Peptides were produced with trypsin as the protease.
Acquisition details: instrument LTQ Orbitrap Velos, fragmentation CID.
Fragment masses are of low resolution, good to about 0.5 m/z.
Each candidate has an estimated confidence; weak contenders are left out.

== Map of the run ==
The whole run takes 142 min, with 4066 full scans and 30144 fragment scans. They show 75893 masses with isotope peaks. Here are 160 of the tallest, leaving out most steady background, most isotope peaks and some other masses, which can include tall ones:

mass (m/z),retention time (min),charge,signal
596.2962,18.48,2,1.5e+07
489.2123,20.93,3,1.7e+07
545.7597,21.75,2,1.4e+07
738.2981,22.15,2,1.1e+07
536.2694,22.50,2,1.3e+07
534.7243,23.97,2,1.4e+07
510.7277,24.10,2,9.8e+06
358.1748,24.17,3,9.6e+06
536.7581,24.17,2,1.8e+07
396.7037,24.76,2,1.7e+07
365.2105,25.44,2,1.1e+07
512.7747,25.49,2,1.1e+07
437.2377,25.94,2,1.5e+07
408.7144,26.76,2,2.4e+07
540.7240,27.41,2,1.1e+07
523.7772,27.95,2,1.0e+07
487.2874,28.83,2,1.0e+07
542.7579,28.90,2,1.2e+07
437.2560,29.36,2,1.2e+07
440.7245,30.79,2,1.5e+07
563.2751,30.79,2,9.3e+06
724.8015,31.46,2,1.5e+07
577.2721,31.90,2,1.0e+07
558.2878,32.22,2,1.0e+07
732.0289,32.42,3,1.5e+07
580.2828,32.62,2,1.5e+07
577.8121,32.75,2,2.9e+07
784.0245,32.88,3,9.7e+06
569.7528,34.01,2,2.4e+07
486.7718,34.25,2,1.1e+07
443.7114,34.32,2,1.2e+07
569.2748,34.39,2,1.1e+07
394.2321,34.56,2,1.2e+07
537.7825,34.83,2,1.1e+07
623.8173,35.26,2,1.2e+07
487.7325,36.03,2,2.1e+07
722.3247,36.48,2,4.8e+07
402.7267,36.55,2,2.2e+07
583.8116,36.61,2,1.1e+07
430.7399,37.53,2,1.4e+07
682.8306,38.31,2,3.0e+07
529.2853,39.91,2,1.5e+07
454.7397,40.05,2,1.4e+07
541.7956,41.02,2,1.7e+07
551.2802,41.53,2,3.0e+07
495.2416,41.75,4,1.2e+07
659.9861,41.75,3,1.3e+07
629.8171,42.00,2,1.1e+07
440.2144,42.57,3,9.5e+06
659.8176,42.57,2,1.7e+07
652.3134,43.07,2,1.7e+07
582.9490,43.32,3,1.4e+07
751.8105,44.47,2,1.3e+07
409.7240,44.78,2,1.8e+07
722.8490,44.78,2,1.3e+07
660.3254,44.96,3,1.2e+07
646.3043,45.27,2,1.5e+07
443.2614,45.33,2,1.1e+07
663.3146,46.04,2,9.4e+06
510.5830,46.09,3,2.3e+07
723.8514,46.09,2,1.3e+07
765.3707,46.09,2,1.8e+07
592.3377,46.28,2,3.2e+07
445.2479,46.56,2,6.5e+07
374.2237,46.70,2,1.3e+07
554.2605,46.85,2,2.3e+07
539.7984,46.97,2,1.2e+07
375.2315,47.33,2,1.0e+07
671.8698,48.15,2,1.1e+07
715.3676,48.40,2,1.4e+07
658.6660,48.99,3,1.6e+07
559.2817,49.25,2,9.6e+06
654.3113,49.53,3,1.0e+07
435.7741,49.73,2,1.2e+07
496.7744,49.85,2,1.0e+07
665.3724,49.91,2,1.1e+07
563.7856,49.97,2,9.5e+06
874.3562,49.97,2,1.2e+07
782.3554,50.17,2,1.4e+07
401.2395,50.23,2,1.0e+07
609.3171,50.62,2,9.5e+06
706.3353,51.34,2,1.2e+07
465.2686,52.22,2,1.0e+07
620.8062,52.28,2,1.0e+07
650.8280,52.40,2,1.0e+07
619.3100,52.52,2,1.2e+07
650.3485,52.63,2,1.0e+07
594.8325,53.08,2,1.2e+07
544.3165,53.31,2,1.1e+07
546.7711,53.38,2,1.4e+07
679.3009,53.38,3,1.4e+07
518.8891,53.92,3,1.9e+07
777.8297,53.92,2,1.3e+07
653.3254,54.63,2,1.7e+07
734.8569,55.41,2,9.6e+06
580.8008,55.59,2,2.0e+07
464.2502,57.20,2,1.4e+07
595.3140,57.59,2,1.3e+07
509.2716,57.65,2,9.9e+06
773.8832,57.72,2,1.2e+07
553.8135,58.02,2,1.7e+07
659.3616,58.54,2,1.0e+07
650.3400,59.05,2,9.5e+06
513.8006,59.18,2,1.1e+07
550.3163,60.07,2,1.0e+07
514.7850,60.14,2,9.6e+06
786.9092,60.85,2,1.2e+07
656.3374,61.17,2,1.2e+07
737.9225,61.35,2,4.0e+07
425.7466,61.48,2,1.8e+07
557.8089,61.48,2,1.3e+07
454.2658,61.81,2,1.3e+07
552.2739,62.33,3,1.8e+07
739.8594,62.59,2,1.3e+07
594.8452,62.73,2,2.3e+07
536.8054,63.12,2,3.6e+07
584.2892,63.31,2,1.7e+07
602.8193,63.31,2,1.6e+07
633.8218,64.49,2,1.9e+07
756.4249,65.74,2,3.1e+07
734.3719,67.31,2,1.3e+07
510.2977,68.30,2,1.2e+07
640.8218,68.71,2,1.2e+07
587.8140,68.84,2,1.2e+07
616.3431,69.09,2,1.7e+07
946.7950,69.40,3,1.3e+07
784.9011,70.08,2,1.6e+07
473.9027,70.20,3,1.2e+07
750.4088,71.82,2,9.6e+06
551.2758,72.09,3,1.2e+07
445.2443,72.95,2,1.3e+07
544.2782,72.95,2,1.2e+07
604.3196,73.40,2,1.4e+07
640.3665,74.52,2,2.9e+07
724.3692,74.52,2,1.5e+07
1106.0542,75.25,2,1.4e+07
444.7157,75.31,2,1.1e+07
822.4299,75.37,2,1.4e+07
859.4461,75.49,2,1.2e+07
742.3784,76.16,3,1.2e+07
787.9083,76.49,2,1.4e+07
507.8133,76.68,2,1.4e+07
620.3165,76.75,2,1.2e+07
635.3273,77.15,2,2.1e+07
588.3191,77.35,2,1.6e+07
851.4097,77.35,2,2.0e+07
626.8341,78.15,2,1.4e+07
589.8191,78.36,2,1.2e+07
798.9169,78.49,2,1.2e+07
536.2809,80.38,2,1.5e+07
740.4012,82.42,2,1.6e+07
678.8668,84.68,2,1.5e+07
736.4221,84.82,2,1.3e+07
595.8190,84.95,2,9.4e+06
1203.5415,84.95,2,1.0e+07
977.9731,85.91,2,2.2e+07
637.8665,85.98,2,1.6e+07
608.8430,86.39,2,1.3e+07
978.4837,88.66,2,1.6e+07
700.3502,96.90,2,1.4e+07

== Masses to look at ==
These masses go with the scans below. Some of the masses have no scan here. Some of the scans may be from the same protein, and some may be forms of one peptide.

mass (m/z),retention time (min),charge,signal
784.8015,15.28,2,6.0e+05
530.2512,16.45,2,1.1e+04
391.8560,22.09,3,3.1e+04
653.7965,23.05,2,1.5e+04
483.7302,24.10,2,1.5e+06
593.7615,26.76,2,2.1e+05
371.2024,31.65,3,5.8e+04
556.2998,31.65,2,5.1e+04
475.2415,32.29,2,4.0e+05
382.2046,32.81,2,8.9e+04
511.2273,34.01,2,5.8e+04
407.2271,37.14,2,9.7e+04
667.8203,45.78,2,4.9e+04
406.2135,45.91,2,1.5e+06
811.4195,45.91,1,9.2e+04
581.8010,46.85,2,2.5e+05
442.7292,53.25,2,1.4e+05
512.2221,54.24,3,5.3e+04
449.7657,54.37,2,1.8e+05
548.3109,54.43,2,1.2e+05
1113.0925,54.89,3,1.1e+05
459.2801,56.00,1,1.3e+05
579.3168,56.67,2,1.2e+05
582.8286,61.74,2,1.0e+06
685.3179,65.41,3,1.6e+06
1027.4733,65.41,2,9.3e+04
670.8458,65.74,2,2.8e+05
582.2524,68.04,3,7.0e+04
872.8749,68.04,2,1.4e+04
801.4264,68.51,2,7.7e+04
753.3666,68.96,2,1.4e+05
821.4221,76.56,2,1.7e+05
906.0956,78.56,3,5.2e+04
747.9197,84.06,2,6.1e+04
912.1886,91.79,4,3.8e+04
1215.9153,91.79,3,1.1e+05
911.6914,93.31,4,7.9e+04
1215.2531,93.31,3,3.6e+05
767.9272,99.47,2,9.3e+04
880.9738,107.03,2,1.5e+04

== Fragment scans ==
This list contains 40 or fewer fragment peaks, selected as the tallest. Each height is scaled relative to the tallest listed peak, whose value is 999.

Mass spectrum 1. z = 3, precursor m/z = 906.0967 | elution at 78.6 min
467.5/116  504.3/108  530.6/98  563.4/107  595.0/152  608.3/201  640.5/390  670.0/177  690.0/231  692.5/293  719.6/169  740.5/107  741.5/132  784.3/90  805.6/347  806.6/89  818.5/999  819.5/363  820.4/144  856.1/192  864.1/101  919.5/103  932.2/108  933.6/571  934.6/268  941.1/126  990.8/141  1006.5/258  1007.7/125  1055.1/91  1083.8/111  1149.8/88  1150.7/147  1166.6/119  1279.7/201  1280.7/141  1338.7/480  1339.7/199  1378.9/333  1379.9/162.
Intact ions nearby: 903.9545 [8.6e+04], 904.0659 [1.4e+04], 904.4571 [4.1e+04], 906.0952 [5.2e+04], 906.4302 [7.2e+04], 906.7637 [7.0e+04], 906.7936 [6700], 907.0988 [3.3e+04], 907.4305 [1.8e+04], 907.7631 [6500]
Explained peaks: nothing assigned
Candidate sequences: no reliable match

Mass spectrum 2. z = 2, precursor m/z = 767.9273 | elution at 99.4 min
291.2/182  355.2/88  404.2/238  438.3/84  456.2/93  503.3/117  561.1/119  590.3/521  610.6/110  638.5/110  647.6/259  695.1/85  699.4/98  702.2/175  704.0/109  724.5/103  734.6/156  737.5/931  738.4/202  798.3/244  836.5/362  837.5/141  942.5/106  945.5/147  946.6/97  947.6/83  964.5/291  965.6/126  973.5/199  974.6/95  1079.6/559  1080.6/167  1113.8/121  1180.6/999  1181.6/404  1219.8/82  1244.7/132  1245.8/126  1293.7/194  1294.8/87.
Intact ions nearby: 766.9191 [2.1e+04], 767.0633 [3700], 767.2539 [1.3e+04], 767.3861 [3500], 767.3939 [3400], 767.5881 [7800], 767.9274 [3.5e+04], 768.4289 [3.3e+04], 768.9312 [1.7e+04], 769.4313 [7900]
Explained peaks: {"291.2": "y3", "404.2": "y4", "503.3": "y5", "590.3": "y6", "737.5": "y7", "836.5": "y8", "964.5": "y9", "1079.6": "y10", "1180.6": "y11", "1293.7": "y12", "647.6": "y12^2+", "704.0": "y13^2+", "355.2": "b4", "456.2": "b5", "699.4": "b7", "798.3": "b8", "945.5": "b9", "1244.7": "b12", "638.5": "y12-H2O^2+", "438.3": "b5-H2O", "738.4": "y7 isotope", "837.5": "y8 isotope", "965.6": "y9 isotope", "1080.6": "y10 isotope", "1181.6": "y11 isotope", "1245.8": "b12 isotope", "1294.8": "y12 isotope"}
Candidate sequences:
1) AGIITDQVFSVLSGK (99%)

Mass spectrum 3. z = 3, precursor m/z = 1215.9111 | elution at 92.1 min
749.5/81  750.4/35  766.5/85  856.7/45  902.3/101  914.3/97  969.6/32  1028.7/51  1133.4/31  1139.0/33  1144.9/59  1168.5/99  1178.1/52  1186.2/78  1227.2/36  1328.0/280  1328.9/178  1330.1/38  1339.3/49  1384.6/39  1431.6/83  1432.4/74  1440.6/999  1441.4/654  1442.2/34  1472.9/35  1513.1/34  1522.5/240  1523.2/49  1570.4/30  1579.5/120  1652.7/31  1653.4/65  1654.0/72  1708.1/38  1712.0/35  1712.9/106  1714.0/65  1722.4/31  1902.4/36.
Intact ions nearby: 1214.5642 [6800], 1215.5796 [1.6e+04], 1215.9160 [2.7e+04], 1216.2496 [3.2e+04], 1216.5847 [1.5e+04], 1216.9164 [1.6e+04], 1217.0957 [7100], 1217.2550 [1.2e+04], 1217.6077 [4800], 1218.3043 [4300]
Explained peaks: {"1712.9": "y16", "914.3": "y17^2+", "1328.0": "y25^2+", "1440.6": "y27^2+", "1522.5": "y28^2+", "1579.5": "y29^2+", "1652.7": "y30^2+", "766.5": "b6", "969.6": "y18-H2O^2+", "1227.2": "y23-H2O^2+", "1431.6": "y27-H2O^2+", "1570.4": "y29-H2O^2+", "749.5": "b6-NH3", "750.4": "b6-NH3 isotope", "1714.0": "y16 isotope"}
Candidate sequences:
1) NVQFNYPQPSVTDVTQN(+0.98)SFHN(+0.98)YFGGSEIVVAGK (60%)
2) NVQFNYPQPSVTDVTQ(+0.98)N(+0.98)SFHNYFGGSEIVVAGK (5%)
3) NVQFNYPQPSVTDVTQ(+0.98)NSFHN(+0.98)YFGGSEIVVAGK (5%)
4) NVQFNYPQ(+0.98)PSVTDVTQN(+0.98)SFHNYFGGSEIVVAGK (5%)

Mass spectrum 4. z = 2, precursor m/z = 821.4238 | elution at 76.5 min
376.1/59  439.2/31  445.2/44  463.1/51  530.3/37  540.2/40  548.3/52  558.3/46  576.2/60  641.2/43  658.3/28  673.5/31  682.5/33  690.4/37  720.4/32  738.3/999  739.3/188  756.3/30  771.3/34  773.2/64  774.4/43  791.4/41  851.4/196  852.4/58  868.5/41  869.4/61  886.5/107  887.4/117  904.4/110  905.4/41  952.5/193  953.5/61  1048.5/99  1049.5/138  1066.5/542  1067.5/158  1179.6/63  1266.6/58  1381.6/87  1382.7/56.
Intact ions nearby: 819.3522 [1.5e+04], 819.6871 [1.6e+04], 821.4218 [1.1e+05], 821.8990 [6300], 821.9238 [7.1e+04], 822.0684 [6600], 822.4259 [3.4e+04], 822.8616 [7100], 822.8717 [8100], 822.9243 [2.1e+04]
Explained peaks: {"439.2": "y3", "540.2": "y4", "641.2": "y5", "738.3": "y6", "851.4": "y7", "952.5": "y8", "1066.5": "y9", "1179.6": "y10", "1266.6": "y11", "1381.6": "y12", "376.1": "b3", "463.1": "b4", "576.2": "b5", "690.4": "b6", "791.4": "b7", "904.4": "b8", "720.4": "y6-H2O", "1048.5": "y9-H2O", "1049.5": "y9-NH3", "445.2": "b4-H2O", "558.3": "b5-H2O", "773.2": "b7-H2O", "886.5": "b8-H2O", "887.4": "b8-NH3", "548.3": "a5", "739.3": "y6 isotope", "852.4": "y7 isotope", "905.4": "b8 isotope", "953.5": "y8 isotope", "1067.5": "y9 isotope", "1382.7": "y12 isotope"}
Candidate sequences:
1) FLDSINTLPTTYEK (99%)

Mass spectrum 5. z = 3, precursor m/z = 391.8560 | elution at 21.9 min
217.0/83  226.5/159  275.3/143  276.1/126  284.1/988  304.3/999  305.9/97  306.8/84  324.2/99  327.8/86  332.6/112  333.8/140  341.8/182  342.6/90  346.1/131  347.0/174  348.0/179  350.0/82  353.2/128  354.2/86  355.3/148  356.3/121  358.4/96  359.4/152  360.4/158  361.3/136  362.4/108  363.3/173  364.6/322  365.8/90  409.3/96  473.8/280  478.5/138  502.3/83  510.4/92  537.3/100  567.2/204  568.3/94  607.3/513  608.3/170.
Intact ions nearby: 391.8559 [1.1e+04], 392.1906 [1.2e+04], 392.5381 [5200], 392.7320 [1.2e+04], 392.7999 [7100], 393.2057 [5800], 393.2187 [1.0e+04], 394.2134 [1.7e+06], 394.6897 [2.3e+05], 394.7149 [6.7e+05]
Explained peaks: {"510.4": "y4", "607.3": "y5", "304.3": "y5^2+", "567.2": "b5", "284.1": "b5^2+", "332.6": "b6^2+", "568.3": "b5 isotope", "608.3": "y5 isotope"}
Candidate sequences:
1) DKHADPDFTK (55%)

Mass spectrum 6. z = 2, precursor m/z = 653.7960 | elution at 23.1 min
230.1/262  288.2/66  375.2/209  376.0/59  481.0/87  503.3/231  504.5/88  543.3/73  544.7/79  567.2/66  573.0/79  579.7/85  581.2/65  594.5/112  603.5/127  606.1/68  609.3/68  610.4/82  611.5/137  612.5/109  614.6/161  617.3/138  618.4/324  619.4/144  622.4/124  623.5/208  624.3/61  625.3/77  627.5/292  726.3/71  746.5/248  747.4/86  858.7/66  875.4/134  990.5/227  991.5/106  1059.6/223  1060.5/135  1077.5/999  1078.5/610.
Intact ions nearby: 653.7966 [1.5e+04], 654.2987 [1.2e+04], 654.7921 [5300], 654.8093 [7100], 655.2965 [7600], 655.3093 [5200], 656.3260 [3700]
Explained peaks: {"288.2": "y2", "375.2": "y3", "503.3": "y4", "746.5": "y6", "875.4": "y7", "990.5": "y8", "1077.5": "y9", "603.5": "y10^2+", "230.1": "b2", "594.5": "y10-H2O^2+", "543.3": "b5-H2O", "376.0": "y3 isotope", "747.4": "y6 isotope", "991.5": "y8 isotope", "1078.5": "y9 isotope"}
Candidate sequences:
1) TQSDENEQSLR (99%)

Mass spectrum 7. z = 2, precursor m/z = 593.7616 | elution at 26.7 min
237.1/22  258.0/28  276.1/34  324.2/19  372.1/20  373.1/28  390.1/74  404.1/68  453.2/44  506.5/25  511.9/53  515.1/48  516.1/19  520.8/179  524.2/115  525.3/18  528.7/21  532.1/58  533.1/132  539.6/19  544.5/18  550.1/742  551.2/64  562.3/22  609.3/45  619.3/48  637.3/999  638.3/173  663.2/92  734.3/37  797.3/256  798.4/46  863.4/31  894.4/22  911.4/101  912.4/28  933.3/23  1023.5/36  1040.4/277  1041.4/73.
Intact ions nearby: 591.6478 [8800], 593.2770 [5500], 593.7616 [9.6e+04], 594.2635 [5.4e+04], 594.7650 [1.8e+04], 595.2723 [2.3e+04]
Explained peaks: {"276.1": "y2", "390.1": "y3", "550.1": "y4", "663.2": "y5", "734.3": "y6", "863.4": "y7", "237.1": "b2", "324.2": "b3", "453.2": "b4", "524.2": "b5", "637.3": "b6", "797.3": "b7", "911.4": "b8", "1040.4": "b9", "520.8": "b9^2+", "258.0": "y2-H2O", "372.1": "y3-H2O", "373.1": "y3-NH3", "532.1": "y4-H2O", "533.1": "y4-NH3", "933.3": "y8-NH3", "619.3": "b6-H2O", "894.4": "b8-NH3", "1023.5": "b9-NH3", "609.3": "a6", "525.3": "b5 isotope", "551.2": "y4 isotope", "638.3": "b6 isotope", "798.4": "b7 isotope", "912.4": "b8 isotope", "1041.4": "b9 isotope"}
Candidate sequences:
1) HVSEAIC(+57.02)NEQ (99%)

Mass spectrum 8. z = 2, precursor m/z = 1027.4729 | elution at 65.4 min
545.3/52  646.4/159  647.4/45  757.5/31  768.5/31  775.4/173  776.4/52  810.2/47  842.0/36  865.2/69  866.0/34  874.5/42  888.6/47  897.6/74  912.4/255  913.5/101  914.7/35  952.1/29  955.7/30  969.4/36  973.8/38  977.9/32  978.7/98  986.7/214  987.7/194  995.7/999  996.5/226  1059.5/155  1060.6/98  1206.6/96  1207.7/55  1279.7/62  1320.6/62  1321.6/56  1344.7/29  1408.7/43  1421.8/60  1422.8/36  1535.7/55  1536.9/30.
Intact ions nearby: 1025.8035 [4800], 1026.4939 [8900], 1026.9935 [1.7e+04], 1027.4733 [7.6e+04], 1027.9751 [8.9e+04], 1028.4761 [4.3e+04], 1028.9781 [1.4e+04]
Explained peaks: {"545.3": "y5", "646.4": "y6", "775.4": "y7", "912.4": "y8", "1059.5": "y9", "1206.6": "y10", "1320.6": "y11", "1421.8": "y12", "1535.7": "y13", "768.5": "y13^2+", "842.0": "y14^2+", "955.7": "y16^2+", "995.7": "b9", "1279.7": "b11", "1408.7": "b12", "757.5": "y7-H2O", "647.4": "y6 isotope", "776.4": "y7 isotope", "913.5": "y8 isotope", "996.5": "b9 isotope", "1060.6": "y9 isotope", "1207.7": "y10 isotope", "1321.6": "y11 isotope", "1422.8": "y12 isotope", "1536.9": "y13 isotope"}
Candidate sequences:
1) SGVQM(+15.99)NTNFFHETGLEAR (99%)

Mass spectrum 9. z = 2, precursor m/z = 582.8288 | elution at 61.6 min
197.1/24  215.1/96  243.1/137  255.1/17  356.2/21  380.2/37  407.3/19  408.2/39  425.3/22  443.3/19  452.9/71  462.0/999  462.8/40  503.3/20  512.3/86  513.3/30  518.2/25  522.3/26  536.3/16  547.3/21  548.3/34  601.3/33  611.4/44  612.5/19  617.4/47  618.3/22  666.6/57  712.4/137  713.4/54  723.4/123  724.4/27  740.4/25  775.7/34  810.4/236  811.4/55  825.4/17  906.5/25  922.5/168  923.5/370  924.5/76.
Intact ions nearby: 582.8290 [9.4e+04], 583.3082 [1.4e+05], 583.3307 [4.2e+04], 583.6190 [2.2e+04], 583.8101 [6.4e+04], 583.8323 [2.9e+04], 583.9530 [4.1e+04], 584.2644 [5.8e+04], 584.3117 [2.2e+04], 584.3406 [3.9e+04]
Explained peaks: {"512.3": "y4", "611.4": "y5", "712.4": "y6", "825.4": "y7", "922.5": "y8", "462.0": "y8^2+", "518.2": "y9^2+", "243.1": "b2", "536.3": "b5-H2O", "215.1": "a2", "425.3": "a4", "513.3": "y4 isotope", "612.5": "y5 isotope", "713.4": "y6 isotope"}
Candidate sequences:
1) EIPITVYTTK (95%)

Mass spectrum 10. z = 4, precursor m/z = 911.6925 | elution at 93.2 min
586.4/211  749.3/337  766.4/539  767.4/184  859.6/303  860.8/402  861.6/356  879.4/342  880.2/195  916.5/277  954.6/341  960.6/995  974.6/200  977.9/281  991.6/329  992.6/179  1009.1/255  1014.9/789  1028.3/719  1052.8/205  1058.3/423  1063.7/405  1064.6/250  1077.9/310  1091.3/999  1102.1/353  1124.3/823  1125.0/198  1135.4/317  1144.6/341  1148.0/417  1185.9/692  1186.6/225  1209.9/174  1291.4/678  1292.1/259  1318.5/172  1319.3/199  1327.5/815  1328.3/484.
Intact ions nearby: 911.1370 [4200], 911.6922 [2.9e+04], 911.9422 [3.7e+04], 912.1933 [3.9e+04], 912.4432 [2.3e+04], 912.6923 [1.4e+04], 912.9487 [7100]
Explained peaks: {"586.4": "y6", "859.6": "y9", "916.5": "y10", "1063.7": "y11", "977.9": "y18^2+", "1028.3": "y19^2+", "1077.9": "y20^2+", "1135.4": "y21^2+", "1185.9": "y22^2+", "1327.5": "y25^2+", "960.6": "y27^3+", "1014.9": "y28^3+", "1052.8": "y29^3+", "1144.6": "y31^3+", "766.4": "b6", "991.6": "b8", "1209.9": "b21^2+", "1291.4": "b22^2+", "1318.5": "y25-H2O^2+", "974.6": "b8-NH3", "767.4": "b6 isotope", "992.6": "b8 isotope", "1064.6": "y11 isotope"}
Candidate sequences:
1) NVQFNYPQPSVTDVTQNSFHNYFGGSEIVVAGK (90%)

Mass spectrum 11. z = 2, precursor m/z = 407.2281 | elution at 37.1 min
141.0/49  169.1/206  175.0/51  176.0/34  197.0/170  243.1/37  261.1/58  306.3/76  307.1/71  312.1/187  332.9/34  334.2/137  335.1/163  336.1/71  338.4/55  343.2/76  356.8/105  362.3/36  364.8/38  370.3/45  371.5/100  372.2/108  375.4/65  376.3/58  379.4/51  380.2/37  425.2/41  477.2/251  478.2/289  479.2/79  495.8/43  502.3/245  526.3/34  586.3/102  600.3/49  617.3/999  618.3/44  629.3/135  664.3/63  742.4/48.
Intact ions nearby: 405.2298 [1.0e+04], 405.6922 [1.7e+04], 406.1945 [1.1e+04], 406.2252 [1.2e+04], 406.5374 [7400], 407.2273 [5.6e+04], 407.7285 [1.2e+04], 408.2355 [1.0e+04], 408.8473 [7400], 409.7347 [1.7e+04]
Explained peaks: {"502.3": "y4", "617.3": "y5", "197.0": "b2", "312.1": "b3", "425.2": "b4", "372.2": "y3-NH3", "600.3": "y5-NH3", "169.1": "a2", "618.3": "y5 isotope"}
Candidate sequences:
1) VPDINQK (20%)
2) VPDQLNK (15%)
3) VNEPLNK (5%)

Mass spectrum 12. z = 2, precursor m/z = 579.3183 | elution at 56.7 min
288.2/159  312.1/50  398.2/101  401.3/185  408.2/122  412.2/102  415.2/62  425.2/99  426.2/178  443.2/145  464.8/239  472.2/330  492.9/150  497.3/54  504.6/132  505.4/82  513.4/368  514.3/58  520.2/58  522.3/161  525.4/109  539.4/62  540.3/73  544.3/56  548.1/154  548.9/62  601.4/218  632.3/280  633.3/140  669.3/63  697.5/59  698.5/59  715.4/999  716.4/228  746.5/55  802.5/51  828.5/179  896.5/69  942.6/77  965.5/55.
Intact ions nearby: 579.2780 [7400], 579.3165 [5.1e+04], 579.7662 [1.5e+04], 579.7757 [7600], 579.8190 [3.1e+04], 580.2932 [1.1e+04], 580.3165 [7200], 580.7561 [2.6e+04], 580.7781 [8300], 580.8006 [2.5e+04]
Explained peaks: {"288.2": "y2", "401.3": "y3", "472.2": "y4", "601.4": "y5", "715.4": "y6", "828.5": "y7", "942.6": "y8", "522.3": "y9^2+", "443.2": "b5", "697.5": "y6-H2O", "513.4": "y9-H2O^2+", "312.1": "b4-H2O", "425.2": "b5-H2O", "426.2": "b5-NH3", "539.4": "b6-H2O", "540.3": "b6-NH3", "669.3": "b7-NH3", "965.5": "b10-H2O", "716.4": "y6 isotope"}
Candidate sequences:
1) GGTNINEALLR (99%)

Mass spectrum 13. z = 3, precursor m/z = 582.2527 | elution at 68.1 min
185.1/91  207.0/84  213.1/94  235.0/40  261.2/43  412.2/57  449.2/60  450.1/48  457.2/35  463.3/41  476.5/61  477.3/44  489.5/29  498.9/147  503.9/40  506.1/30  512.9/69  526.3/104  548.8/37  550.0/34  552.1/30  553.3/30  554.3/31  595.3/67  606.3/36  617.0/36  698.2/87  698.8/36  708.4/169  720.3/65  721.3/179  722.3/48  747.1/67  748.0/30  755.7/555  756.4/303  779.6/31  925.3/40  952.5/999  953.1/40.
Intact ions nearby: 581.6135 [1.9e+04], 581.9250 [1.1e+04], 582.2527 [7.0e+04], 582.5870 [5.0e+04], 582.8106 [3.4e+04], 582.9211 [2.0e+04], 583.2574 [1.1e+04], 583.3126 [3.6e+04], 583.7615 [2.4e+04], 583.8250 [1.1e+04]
Explained peaks: {"261.2": "y2", "477.3": "y4", "606.3": "y5", "721.3": "y6", "617.0": "y10^2+", "698.2": "y11^2+", "755.7": "y12^2+", "235.0": "b2", "925.3": "b7", "463.3": "b7^2+", "512.9": "b8^2+", "207.0": "a2", "722.3": "y6 isotope"}
Candidate sequences:
1) SFDYHQFVDETN(+0.98)NK (85%)
2) SFDYHQFVDETNN(+0.98)K (15%)

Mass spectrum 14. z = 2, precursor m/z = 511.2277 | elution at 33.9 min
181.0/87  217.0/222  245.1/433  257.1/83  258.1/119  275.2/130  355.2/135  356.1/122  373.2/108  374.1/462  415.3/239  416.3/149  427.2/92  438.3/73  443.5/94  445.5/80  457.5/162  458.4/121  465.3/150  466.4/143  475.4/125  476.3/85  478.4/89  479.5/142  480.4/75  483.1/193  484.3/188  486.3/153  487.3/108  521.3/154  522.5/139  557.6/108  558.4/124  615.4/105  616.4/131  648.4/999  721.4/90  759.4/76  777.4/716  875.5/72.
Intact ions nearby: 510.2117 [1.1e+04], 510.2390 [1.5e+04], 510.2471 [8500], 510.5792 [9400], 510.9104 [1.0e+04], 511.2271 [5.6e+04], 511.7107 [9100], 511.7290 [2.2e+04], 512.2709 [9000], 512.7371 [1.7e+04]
Explained peaks: {"275.2": "y2", "648.4": "y5", "777.4": "y6", "245.1": "b2", "374.1": "b3", "521.3": "b4", "875.5": "b7", "257.1": "y2-H2O", "258.1": "y2-NH3", "759.4": "y6-H2O", "217.0": "a2"}
Candidate sequences:
1) DEEFPEQK (85%)

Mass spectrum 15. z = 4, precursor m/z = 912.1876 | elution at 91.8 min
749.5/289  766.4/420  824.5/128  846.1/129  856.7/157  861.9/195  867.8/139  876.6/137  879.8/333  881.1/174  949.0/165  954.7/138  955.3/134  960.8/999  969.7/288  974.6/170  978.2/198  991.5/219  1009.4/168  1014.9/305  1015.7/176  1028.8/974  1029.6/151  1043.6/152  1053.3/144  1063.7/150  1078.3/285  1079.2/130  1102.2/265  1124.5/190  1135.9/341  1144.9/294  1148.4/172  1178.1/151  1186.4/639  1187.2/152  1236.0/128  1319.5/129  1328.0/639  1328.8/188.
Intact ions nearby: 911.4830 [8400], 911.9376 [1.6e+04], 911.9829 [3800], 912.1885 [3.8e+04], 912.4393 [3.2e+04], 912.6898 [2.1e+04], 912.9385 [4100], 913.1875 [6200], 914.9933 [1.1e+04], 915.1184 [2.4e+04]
Explained peaks: {"1063.7": "y11", "1028.8": "y19^2+", "1135.9": "y21^2+", "1186.4": "y22^2+", "1236.0": "y23^2+", "1328.0": "y25^2+", "960.8": "y27^3+", "1053.3": "y29^3+", "766.4": "b6", "991.5": "b8"}
Candidate sequences:
1) NVQFNYPQPSVTDVTQN(+0.98)SFHN(+0.98)YFGGSEIVVAGK (30%)
2) NVQFNYPQPSVTDVTQ(+0.98)NSFHNYFGGSEIVVAGK selected as M+1 (30%)
3) NVQFNYPQPSVTDVTQ(+0.98)N(+0.98)SFHNYFGGSEIVVAGK (15%)
4) NVQFNYPQPSVTDVTQ(+0.98)NSFHN(+0.98)YFGGSEIVVAGK (10%)

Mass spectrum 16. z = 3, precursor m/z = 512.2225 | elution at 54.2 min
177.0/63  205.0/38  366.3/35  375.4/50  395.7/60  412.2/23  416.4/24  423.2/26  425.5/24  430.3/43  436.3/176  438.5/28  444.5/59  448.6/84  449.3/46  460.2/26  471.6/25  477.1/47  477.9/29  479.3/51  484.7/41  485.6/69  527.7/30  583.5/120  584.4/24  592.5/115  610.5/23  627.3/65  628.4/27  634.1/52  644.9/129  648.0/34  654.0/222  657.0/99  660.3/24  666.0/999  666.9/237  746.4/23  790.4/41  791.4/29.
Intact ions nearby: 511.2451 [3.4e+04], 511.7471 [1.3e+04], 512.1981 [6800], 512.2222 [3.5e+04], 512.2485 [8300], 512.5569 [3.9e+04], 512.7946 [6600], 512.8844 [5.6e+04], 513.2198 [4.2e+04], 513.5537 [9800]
Explained peaks: {"627.3": "y5", "790.4": "y6", "395.7": "y6^2+", "527.7": "y8^2+", "592.5": "y9^2+", "666.0": "y10^2+", "205.0": "b2", "657.0": "y10-H2O^2+", "177.0": "a2", "583.5": "y9-H2O^2+ or y9-NH3^2+", "628.4": "y5 isotope"}
Candidate sequences:
1) GFM(+15.99)ETYYDDHLK (99%)

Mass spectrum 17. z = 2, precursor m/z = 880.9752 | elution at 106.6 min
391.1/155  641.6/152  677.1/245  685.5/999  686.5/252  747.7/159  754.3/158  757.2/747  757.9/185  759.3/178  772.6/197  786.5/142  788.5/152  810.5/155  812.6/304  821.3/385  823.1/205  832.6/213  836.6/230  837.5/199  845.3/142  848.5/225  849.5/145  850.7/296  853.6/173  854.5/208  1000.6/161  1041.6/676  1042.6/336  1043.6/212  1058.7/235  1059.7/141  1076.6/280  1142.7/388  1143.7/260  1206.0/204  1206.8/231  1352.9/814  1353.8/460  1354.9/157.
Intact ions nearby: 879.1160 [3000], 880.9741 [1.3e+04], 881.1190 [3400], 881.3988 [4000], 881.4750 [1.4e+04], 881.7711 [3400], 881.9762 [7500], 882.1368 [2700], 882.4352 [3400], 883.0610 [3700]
Explained peaks: {"685.5": "y6", "1041.6": "y9", "1142.7": "y10", "1352.9": "y12", "677.1": "y12^2+", "757.2": "y13^2+", "1076.6": "b9", "853.6": "y7-H2O", "854.5": "y7-NH3", "391.1": "b3-H2O", "759.3": "b7-H2O", "686.5": "y6 isotope", "1042.6": "y9 isotope", "1143.7": "y10 isotope", "1353.8": "y12 isotope"}
Candidate sequences:
1) FTC(+57.02)PLTGLWPINTLK (90%)

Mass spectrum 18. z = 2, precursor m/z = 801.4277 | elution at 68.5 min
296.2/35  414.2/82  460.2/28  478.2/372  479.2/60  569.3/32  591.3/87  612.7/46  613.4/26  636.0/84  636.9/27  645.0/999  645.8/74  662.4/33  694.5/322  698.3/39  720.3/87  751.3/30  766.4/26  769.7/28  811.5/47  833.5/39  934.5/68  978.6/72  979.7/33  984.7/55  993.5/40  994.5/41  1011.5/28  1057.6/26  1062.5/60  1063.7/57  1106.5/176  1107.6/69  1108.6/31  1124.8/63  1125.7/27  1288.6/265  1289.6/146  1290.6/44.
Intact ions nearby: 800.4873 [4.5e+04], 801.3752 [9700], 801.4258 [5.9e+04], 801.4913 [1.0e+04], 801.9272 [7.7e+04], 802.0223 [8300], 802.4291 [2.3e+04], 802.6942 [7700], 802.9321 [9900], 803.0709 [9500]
Explained peaks: {"478.2": "y4", "591.3": "y5", "720.3": "y6", "833.5": "y7", "934.5": "y8", "1062.5": "y9", "1288.6": "y11", "645.0": "y11^2+", "694.5": "y12^2+", "1011.5": "b9", "460.2": "y4-H2O", "636.0": "y11-H2O^2+", "296.2": "b3-H2O", "751.3": "b7-H2O", "993.5": "b9-H2O", "994.5": "b9-NH3", "1106.5": "b10-H2O", "479.2": "y4 isotope", "1289.6": "y11 isotope"}
Candidate sequences:
1) ITVPEQTLEIPSM(+15.99)K (80%)
2) ITVPEQTLEIP(+15.99)SMK (20%)

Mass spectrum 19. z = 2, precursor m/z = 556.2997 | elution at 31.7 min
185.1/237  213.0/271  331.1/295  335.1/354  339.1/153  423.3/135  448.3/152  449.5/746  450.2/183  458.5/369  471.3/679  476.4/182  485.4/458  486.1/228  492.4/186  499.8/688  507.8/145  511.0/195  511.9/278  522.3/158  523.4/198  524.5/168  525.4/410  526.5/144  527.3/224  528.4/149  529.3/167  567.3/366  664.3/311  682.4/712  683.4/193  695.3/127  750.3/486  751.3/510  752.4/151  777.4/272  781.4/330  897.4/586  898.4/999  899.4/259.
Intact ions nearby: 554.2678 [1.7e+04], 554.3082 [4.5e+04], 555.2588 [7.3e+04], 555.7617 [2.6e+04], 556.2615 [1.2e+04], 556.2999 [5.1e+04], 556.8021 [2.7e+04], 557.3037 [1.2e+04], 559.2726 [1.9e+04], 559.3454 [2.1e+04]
Explained peaks: {"335.1": "y3", "448.3": "y4", "682.4": "y6", "781.4": "y7", "471.3": "y8^2+", "499.8": "y9^2+", "331.1": "b3", "567.3": "b5", "664.3": "b6", "777.4": "b7", "527.3": "y5-H2O", "683.4": "y6 isotope"}
Candidate sequences:
1) LGC(+57.02)VHPISTK (99%)

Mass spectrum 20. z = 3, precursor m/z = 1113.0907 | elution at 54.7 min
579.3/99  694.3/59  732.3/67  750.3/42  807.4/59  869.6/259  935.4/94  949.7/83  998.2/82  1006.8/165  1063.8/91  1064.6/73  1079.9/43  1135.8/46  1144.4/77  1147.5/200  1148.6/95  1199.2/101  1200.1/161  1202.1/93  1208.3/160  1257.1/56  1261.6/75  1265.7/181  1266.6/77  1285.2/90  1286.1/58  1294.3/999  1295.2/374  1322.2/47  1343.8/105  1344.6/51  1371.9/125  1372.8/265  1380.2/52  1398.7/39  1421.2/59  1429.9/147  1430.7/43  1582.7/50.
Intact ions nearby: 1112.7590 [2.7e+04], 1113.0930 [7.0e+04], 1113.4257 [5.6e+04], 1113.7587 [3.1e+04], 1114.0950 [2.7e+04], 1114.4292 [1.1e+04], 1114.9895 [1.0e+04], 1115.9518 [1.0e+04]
Explained peaks: {"579.3": "y5", "694.3": "y6", "935.4": "y8", "1147.5": "y10", "1261.6": "y11", "1398.7": "y12", "869.6": "y15^2+", "949.7": "y16^2+", "1006.8": "y17^2+", "1208.3": "y20^2+", "1294.3": "y22^2+", "1372.8": "y24^2+", "1429.9": "y25^2+", "750.3": "b7", "1202.1": "b21^2+", "1380.2": "b24^2+", "998.2": "y17-H2O^2+", "1421.2": "y25-H2O^2+", "732.3": "b7-H2O", "1265.7": "b22^2+ or y21^2+", "1148.6": "y10 isotope"}
Candidate sequences:
1) DTDM(+15.99)DGVGDQC(+57.02)DN(+0.98)C(+57.02)PLEHNPDQLDSDSDR (45%)
2) DTDM(+15.99)DGVGDQC(+57.02)DNC(+57.02)PLEHNPDQLDSDSDR selected as M+1 (35%)
3) DTDM(+15.99)DGVGDQC(+57.02)DNC(+57.02)PLEHN(+0.98)PDQLDSDSDR (10%)

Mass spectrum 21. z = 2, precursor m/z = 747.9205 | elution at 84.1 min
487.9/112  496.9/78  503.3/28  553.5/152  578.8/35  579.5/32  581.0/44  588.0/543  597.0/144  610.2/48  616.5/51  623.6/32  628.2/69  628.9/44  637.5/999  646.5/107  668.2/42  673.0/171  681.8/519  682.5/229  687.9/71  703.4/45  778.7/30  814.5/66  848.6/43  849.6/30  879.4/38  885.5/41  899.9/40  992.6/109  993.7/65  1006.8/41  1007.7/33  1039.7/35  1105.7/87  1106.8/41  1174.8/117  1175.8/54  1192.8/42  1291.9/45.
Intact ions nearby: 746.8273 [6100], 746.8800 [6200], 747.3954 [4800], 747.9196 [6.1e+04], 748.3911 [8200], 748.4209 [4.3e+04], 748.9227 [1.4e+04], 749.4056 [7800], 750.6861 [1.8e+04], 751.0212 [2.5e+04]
Explained peaks: {"503.3": "y5", "616.5": "y6", "814.5": "y8", "885.5": "y9", "610.2": "b5", "778.7": "b7", "879.4": "b8", "992.6": "b9", "1105.7": "b10", "553.5": "b10^2+", "1192.8": "b11", "597.0": "b11^2+", "1291.9": "b12", "646.5": "b12^2+", "487.9": "b9-H2O^2+", "1174.8": "b11-H2O", "588.0": "b11-H2O^2+", "637.5": "b12-H2O^2+", "673.0": "b13-H2O^2+", "681.8": "b13^2+ or b6", "993.7": "b9 isotope", "1106.8": "b10 isotope", "1175.8": "b11-H2O isotope"}
Candidate sequences:
1) HPVLYAPTILSVAN (99%)

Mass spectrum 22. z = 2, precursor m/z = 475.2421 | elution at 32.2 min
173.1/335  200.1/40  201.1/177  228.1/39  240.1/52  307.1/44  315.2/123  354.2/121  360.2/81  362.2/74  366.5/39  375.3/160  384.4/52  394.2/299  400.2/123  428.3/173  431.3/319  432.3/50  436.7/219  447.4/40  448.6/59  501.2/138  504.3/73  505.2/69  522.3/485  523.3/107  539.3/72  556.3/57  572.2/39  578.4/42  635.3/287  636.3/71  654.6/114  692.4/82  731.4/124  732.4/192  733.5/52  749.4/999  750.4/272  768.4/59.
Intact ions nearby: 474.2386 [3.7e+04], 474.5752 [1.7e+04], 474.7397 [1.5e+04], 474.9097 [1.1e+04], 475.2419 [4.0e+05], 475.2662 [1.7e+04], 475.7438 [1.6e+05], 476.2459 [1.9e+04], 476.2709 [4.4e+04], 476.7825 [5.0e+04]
Explained peaks: {"307.1": "y2", "394.2": "y3", "522.3": "y4", "635.3": "y5", "749.4": "y6", "375.3": "y6^2+", "201.1": "b2", "315.2": "b3", "428.3": "b4", "556.3": "b5", "504.3": "y4-H2O", "731.4": "y6-H2O", "732.4": "y6-NH3", "539.3": "b5-NH3", "173.1": "a2", "400.2": "a4", "523.3": "y4 isotope", "636.3": "y5 isotope", "733.5": "y6-NH3 isotope", "750.4": "y6 isotope"}
Candidate sequences:
1) SLNIQSC(+57.02)K (99%)

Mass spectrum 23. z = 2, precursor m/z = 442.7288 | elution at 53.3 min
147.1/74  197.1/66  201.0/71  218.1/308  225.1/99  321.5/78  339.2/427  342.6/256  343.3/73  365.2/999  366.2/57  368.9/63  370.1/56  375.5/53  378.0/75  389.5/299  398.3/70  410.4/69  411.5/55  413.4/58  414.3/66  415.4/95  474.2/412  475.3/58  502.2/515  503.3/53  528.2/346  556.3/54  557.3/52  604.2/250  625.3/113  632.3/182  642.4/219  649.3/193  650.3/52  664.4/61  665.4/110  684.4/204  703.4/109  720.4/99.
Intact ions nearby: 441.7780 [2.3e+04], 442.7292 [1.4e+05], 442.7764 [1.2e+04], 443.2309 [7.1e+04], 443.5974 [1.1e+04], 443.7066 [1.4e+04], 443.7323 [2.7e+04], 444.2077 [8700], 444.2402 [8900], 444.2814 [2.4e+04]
Explained peaks: {"147.1": "y1", "218.1": "y2", "365.2": "y3", "528.2": "y4", "642.4": "y5", "201.0": "y2-NH3", "625.3": "y5-NH3", "225.1": "b2-H2O", "339.2": "b3-H2O", "502.2": "b4-H2O", "649.3": "b5-H2O", "720.4": "b6-H2O", "366.2": "y3 isotope", "503.3": "b4-H2O isotope"}
Candidate sequences:
1) ELNYFAK (98%)

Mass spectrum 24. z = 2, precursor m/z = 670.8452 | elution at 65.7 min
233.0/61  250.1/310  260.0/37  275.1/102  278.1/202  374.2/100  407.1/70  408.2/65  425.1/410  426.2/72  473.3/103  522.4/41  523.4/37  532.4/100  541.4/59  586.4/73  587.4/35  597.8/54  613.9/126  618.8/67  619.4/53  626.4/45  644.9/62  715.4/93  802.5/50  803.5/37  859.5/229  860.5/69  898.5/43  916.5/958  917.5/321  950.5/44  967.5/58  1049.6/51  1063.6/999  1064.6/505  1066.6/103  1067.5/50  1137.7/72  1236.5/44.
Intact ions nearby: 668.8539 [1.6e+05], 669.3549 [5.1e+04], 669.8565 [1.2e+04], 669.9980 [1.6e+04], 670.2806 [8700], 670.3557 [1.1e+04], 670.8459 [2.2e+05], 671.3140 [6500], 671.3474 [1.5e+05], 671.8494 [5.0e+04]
Relative to scan 10, this peptide measures about 2303.07 Da lighter. The peaks in common include scan 10's y6, y9, y10 and y11.
Explained peaks: {"275.1": "y3", "374.2": "y4", "473.3": "y5", "586.4": "y6", "715.4": "y7", "802.5": "y8", "859.5": "y9", "916.5": "y10", "1063.6": "y11", "532.4": "y11^2+", "613.9": "y12^2+", "278.1": "b2", "425.1": "b3", "626.4": "b6", "967.5": "b9", "1066.6": "b10", "1137.7": "b11", "898.5": "y10-H2O", "260.0": "b2-H2O", "407.1": "b3-H2O", "950.5": "b9-NH3", "1049.6": "b10-NH3", "250.1": "a2", "426.2": "b3 isotope", "587.4": "y6 isotope", "860.5": "y9 isotope", "917.5": "y10 isotope", "1064.6": "y11 isotope", "1067.5": "b10 isotope"}
Candidate sequences:
1) NYFGGSEIVVAGK (99%)

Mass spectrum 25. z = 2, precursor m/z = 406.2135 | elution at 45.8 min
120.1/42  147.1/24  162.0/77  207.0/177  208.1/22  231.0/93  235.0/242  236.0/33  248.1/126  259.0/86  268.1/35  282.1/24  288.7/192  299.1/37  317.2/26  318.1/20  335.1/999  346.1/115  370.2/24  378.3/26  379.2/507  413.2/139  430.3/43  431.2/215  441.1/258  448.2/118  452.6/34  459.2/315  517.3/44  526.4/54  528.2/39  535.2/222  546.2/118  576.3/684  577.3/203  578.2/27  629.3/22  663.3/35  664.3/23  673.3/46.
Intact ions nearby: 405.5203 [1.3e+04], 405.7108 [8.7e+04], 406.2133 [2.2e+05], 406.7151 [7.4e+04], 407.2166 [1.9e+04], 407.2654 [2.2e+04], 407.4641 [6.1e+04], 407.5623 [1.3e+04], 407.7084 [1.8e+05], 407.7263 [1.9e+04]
Explained peaks: {"147.1": "y1", "248.1": "y2", "335.1": "y3", "448.2": "y4", "535.2": "y5", "268.1": "y5^2+", "231.0": "y2-NH3", "317.2": "y3-H2O", "430.3": "y4-H2O", "431.2": "y4-NH3", "517.3": "y5-H2O", "259.0": "b2-H2O", "346.1": "b3-H2O", "459.2": "b4-H2O", "546.2": "b5-H2O", "120.1": "immonium F"}
Candidate sequences:
1) EFSLSTK (90%)

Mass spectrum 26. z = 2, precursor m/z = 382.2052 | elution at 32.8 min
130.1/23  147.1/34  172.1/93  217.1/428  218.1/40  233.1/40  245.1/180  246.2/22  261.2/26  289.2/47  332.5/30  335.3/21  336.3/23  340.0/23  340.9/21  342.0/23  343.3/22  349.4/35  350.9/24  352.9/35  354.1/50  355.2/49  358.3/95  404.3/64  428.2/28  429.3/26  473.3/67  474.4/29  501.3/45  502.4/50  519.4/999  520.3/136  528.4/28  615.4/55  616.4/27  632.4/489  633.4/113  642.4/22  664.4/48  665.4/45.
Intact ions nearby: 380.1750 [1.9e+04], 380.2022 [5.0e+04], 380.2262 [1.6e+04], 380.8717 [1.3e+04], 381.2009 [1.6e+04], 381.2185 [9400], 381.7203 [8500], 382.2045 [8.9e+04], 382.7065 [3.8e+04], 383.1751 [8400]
Explained peaks: {"147.1": "y1", "404.3": "y4", "519.4": "y5", "632.4": "y6", "245.1": "b2", "130.1": "y1-NH3", "501.3": "y5-H2O", "615.4": "y6-NH3", "217.1": "a2", "520.3": "y5 isotope", "616.4": "y6-NH3 isotope", "633.4": "y6 isotope"}
Candidate sequences:
1) MLDGTVK (95%)

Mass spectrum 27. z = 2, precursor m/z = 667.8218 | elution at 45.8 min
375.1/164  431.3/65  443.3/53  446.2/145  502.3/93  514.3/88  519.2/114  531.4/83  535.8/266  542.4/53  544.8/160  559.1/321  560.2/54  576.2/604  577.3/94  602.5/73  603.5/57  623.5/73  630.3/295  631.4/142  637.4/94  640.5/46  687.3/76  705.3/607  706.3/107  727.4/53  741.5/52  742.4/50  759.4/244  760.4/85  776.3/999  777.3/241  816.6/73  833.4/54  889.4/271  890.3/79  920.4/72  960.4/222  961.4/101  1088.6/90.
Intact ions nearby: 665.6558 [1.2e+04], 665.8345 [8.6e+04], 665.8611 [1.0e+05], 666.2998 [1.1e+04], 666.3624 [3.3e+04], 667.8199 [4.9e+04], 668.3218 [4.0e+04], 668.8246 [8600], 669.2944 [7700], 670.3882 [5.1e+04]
Explained peaks: {"519.2": "y4", "576.2": "y5", "705.3": "y6", "776.3": "y7", "889.4": "y8", "960.4": "y9", "1088.6": "y10", "544.8": "y10^2+", "375.1": "b3", "446.2": "b4", "630.3": "b6", "759.4": "b7", "816.6": "b8", "687.3": "y6-H2O", "535.8": "y10-H2O^2+", "542.4": "b5-NH3", "741.5": "b7-H2O", "531.4": "a5", "559.1": "b5 or y5-NH3", "577.3": "y5 isotope", "631.4": "b6 isotope", "706.3": "y6 isotope", "760.4": "b7 isotope", "777.3": "y7 isotope", "890.3": "y8 isotope", "961.4": "y9 isotope"}
Candidate sequences:
1) FVQALAEGNDDR (99%)

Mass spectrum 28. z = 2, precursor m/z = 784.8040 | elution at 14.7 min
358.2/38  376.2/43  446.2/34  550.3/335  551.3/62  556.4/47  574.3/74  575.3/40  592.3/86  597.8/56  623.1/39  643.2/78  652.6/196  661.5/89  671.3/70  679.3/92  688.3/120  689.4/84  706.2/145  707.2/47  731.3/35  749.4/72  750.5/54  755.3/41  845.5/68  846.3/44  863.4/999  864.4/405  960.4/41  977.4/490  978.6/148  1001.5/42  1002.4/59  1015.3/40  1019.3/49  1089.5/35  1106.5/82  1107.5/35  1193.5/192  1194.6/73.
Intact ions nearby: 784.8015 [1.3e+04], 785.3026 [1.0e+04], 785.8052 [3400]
Explained peaks: {"550.3": "y4", "679.3": "y5", "863.4": "y7", "977.4": "y8", "1106.5": "y9", "1193.5": "y10", "661.5": "y11^2+", "376.2": "b3", "592.3": "b5", "706.2": "b6", "1019.3": "b9", "845.5": "y7-H2O", "960.4": "y8-NH3", "1089.5": "y9-NH3", "652.6": "y11-H2O^2+", "358.2": "b3-H2O", "446.2": "b4-NH3", "574.3": "b5-H2O", "688.3": "b6-H2O", "1001.5": "b9-H2O", "1002.4": "b9-NH3", "551.3": "y4 isotope", "707.2": "b6 isotope", "864.4": "y7 isotope", "978.6": "y8 isotope", "1107.5": "y9 isotope", "1194.6": "y10 isotope"}
Candidate sequences:
1) C(+57.02)SQSENPSEC(+57.02)QDK (99%)

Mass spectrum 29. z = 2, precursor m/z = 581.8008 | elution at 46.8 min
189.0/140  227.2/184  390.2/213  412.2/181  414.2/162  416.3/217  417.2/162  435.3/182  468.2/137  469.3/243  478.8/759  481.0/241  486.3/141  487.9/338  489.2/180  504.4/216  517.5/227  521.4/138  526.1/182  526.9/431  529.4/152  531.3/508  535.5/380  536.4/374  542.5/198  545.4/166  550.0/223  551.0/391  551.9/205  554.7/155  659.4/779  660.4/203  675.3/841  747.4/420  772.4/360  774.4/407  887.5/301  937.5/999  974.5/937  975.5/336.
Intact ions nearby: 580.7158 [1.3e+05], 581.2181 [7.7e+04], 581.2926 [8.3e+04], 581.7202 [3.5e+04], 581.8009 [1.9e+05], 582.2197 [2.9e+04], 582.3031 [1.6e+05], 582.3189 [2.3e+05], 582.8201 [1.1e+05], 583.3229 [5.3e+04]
Explained peaks: {"416.3": "y4", "531.3": "y5", "659.4": "y6", "772.4": "y7", "887.5": "y8", "974.5": "y9", "487.9": "y9^2+", "189.0": "b2", "504.4": "b5", "747.4": "b7", "435.3": "y8-H2O^2+", "529.4": "y10-H2O^2+", "486.3": "b5-H2O", "660.4": "y6 isotope", "975.5": "y9 isotope"}
Candidate sequences:
1) STSDLQDGLVK (99%)

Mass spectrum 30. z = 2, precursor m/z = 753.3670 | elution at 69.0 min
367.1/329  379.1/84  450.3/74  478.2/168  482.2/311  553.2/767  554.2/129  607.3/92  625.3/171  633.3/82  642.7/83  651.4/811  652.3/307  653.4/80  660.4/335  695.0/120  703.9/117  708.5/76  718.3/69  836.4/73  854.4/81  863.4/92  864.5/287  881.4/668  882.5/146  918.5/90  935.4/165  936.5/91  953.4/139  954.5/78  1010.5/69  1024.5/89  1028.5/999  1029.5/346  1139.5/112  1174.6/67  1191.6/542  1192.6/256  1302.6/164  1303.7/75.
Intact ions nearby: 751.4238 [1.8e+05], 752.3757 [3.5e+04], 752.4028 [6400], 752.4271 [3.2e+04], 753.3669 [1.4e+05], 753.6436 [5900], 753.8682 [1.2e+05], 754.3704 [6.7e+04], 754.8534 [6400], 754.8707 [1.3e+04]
Explained peaks: {"367.1": "y3", "482.2": "y4", "553.2": "y5", "652.3": "y6", "881.4": "y8", "1028.5": "y9", "1191.6": "y10", "660.4": "y11^2+", "703.9": "y12^2+", "478.2": "b4", "625.3": "b5", "854.4": "b7", "953.4": "b8", "1024.5": "b9", "1139.5": "b10", "1302.6": "b11", "863.4": "y8-H2O", "864.5": "y8-NH3", "1010.5": "y9-H2O", "1174.6": "y10-NH3", "651.4": "y11-H2O^2+", "695.0": "y12-H2O^2+", "607.3": "b5-H2O", "836.4": "b7-H2O", "935.4": "b8-H2O", "450.3": "a4", "554.2": "y5 isotope", "653.4": "y6 isotope", "882.5": "y8 isotope", "936.5": "b8-H2O isotope", "954.5": "b8 isotope", "1029.5": "y9 isotope", "1192.6": "y10 isotope", "1303.7": "b11 isotope"}
Candidate sequences:
1) VSQYFQTVADYGK (99%)

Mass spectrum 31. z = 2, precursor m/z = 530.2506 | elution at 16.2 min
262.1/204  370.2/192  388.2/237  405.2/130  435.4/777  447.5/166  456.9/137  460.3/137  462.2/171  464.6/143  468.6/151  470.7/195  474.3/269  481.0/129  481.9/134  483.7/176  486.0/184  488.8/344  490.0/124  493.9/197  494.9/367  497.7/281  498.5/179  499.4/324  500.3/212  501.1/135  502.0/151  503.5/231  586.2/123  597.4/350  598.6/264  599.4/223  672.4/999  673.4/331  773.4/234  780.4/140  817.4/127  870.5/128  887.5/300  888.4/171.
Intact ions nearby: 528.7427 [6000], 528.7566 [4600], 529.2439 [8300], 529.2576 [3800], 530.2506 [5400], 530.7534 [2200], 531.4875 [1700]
Explained peaks: {"262.1": "y2", "474.3": "y4", "672.4": "y6", "773.4": "y7", "887.5": "y8", "388.2": "b4", "586.2": "b6", "870.5": "y8-NH3", "435.4": "y8-H2O^2+", "370.2": "b4-H2O", "780.4": "b8-H2O", "673.4": "y6 isotope", "888.4": "y8 isotope"}
Candidate sequences:
1) TANTPTPDDK (99%)

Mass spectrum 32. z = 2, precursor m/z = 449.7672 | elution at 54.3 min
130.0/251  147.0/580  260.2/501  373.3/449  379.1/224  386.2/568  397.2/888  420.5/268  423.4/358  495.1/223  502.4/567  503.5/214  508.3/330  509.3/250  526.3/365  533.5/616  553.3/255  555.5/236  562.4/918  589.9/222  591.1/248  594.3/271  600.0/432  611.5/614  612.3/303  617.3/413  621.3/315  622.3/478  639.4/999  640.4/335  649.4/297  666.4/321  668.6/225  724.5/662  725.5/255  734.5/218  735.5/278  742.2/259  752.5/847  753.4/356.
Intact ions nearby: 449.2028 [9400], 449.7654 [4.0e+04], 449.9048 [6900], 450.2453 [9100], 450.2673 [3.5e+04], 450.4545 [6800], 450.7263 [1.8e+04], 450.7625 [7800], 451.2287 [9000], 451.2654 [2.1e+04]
Explained peaks: {"147.0": "y1", "373.3": "y3", "502.4": "y4", "639.4": "y5", "397.2": "b3", "526.3": "b4", "752.5": "b6", "379.1": "b3-H2O", "508.3": "b4-H2O", "621.3": "b5-H2O", "734.5": "b6-H2O", "735.5": "b6-NH3", "260.2": "b2 or y2", "503.5": "y4 isotope", "640.4": "y5 isotope", "753.4": "b6 isotope"}
Candidate sequences:
1) KMHELLK (90%)

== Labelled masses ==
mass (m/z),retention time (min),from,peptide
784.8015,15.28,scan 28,C(+57.02)SQSENPSEC(+57.02)QDK
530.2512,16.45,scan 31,TANTPTPDDK
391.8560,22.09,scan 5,DKHADPDFTK (uncertain)
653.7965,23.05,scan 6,TQSDENEQSLR
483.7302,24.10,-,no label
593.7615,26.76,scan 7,HVSEAIC(+57.02)NEQ
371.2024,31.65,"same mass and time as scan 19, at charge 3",LGC(+57.02)VHPISTK
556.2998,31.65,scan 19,LGC(+57.02)VHPISTK
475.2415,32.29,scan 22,SLNIQSC(+57.02)K
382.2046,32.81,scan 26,MLDGTVK
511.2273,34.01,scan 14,DEEFPEQK
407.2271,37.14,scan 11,VPDINQK (only a guess)
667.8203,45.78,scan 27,FVQALAEGNDDR
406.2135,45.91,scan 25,EFSLSTK
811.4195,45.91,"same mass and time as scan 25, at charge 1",EFSLSTK
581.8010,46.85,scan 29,STSDLQDGLVK
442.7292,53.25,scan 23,ELNYFAK
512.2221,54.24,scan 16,GFM(+15.99)ETYYDDHLK
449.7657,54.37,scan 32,KMHELLK
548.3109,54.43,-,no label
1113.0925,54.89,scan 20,DTDM(+15.99)DGVGDQC(+57.02)DN(+0.98)C(+57.02)PLEHNPDQLDSDSDR (modification uncertain)
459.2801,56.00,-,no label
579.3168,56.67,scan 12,GGTNINEALLR
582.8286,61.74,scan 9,EIPITVYTTK
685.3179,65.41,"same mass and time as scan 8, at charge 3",SGVQM(+15.99)NTNFFHETGLEAR
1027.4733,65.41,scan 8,SGVQM(+15.99)NTNFFHETGLEAR
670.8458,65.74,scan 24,NYFGGSEIVVAGK
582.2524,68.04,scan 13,SFDYHQFVDETN(+0.98)NK (site uncertain)
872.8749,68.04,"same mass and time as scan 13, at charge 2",SFDYHQFVDETN(+0.98)NK (site uncertain)
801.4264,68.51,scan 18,ITVPEQTLEIPSM(+15.99)K (site uncertain)
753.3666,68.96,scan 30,VSQYFQTVADYGK
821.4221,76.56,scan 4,FLDSINTLPTTYEK
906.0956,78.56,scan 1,no label
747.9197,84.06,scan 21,HPVLYAPTILSVAN
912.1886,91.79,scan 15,NVQFNYPQPSVTDVTQN(+0.98)SFHN(+0.98)YFGGSEIVVAGK (modification uncertain)
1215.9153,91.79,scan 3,NVQFNYPQPSVTDVTQN(+0.98)SFHN(+0.98)YFGGSEIVVAGK (uncertain)
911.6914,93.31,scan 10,NVQFNYPQPSVTDVTQNSFHNYFGGSEIVVAGK
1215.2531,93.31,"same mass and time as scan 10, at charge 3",NVQFNYPQPSVTDVTQNSFHNYFGGSEIVVAGK
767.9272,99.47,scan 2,AGIITDQVFSVLSGK
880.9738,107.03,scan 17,FTC(+57.02)PLTGLWPINTLK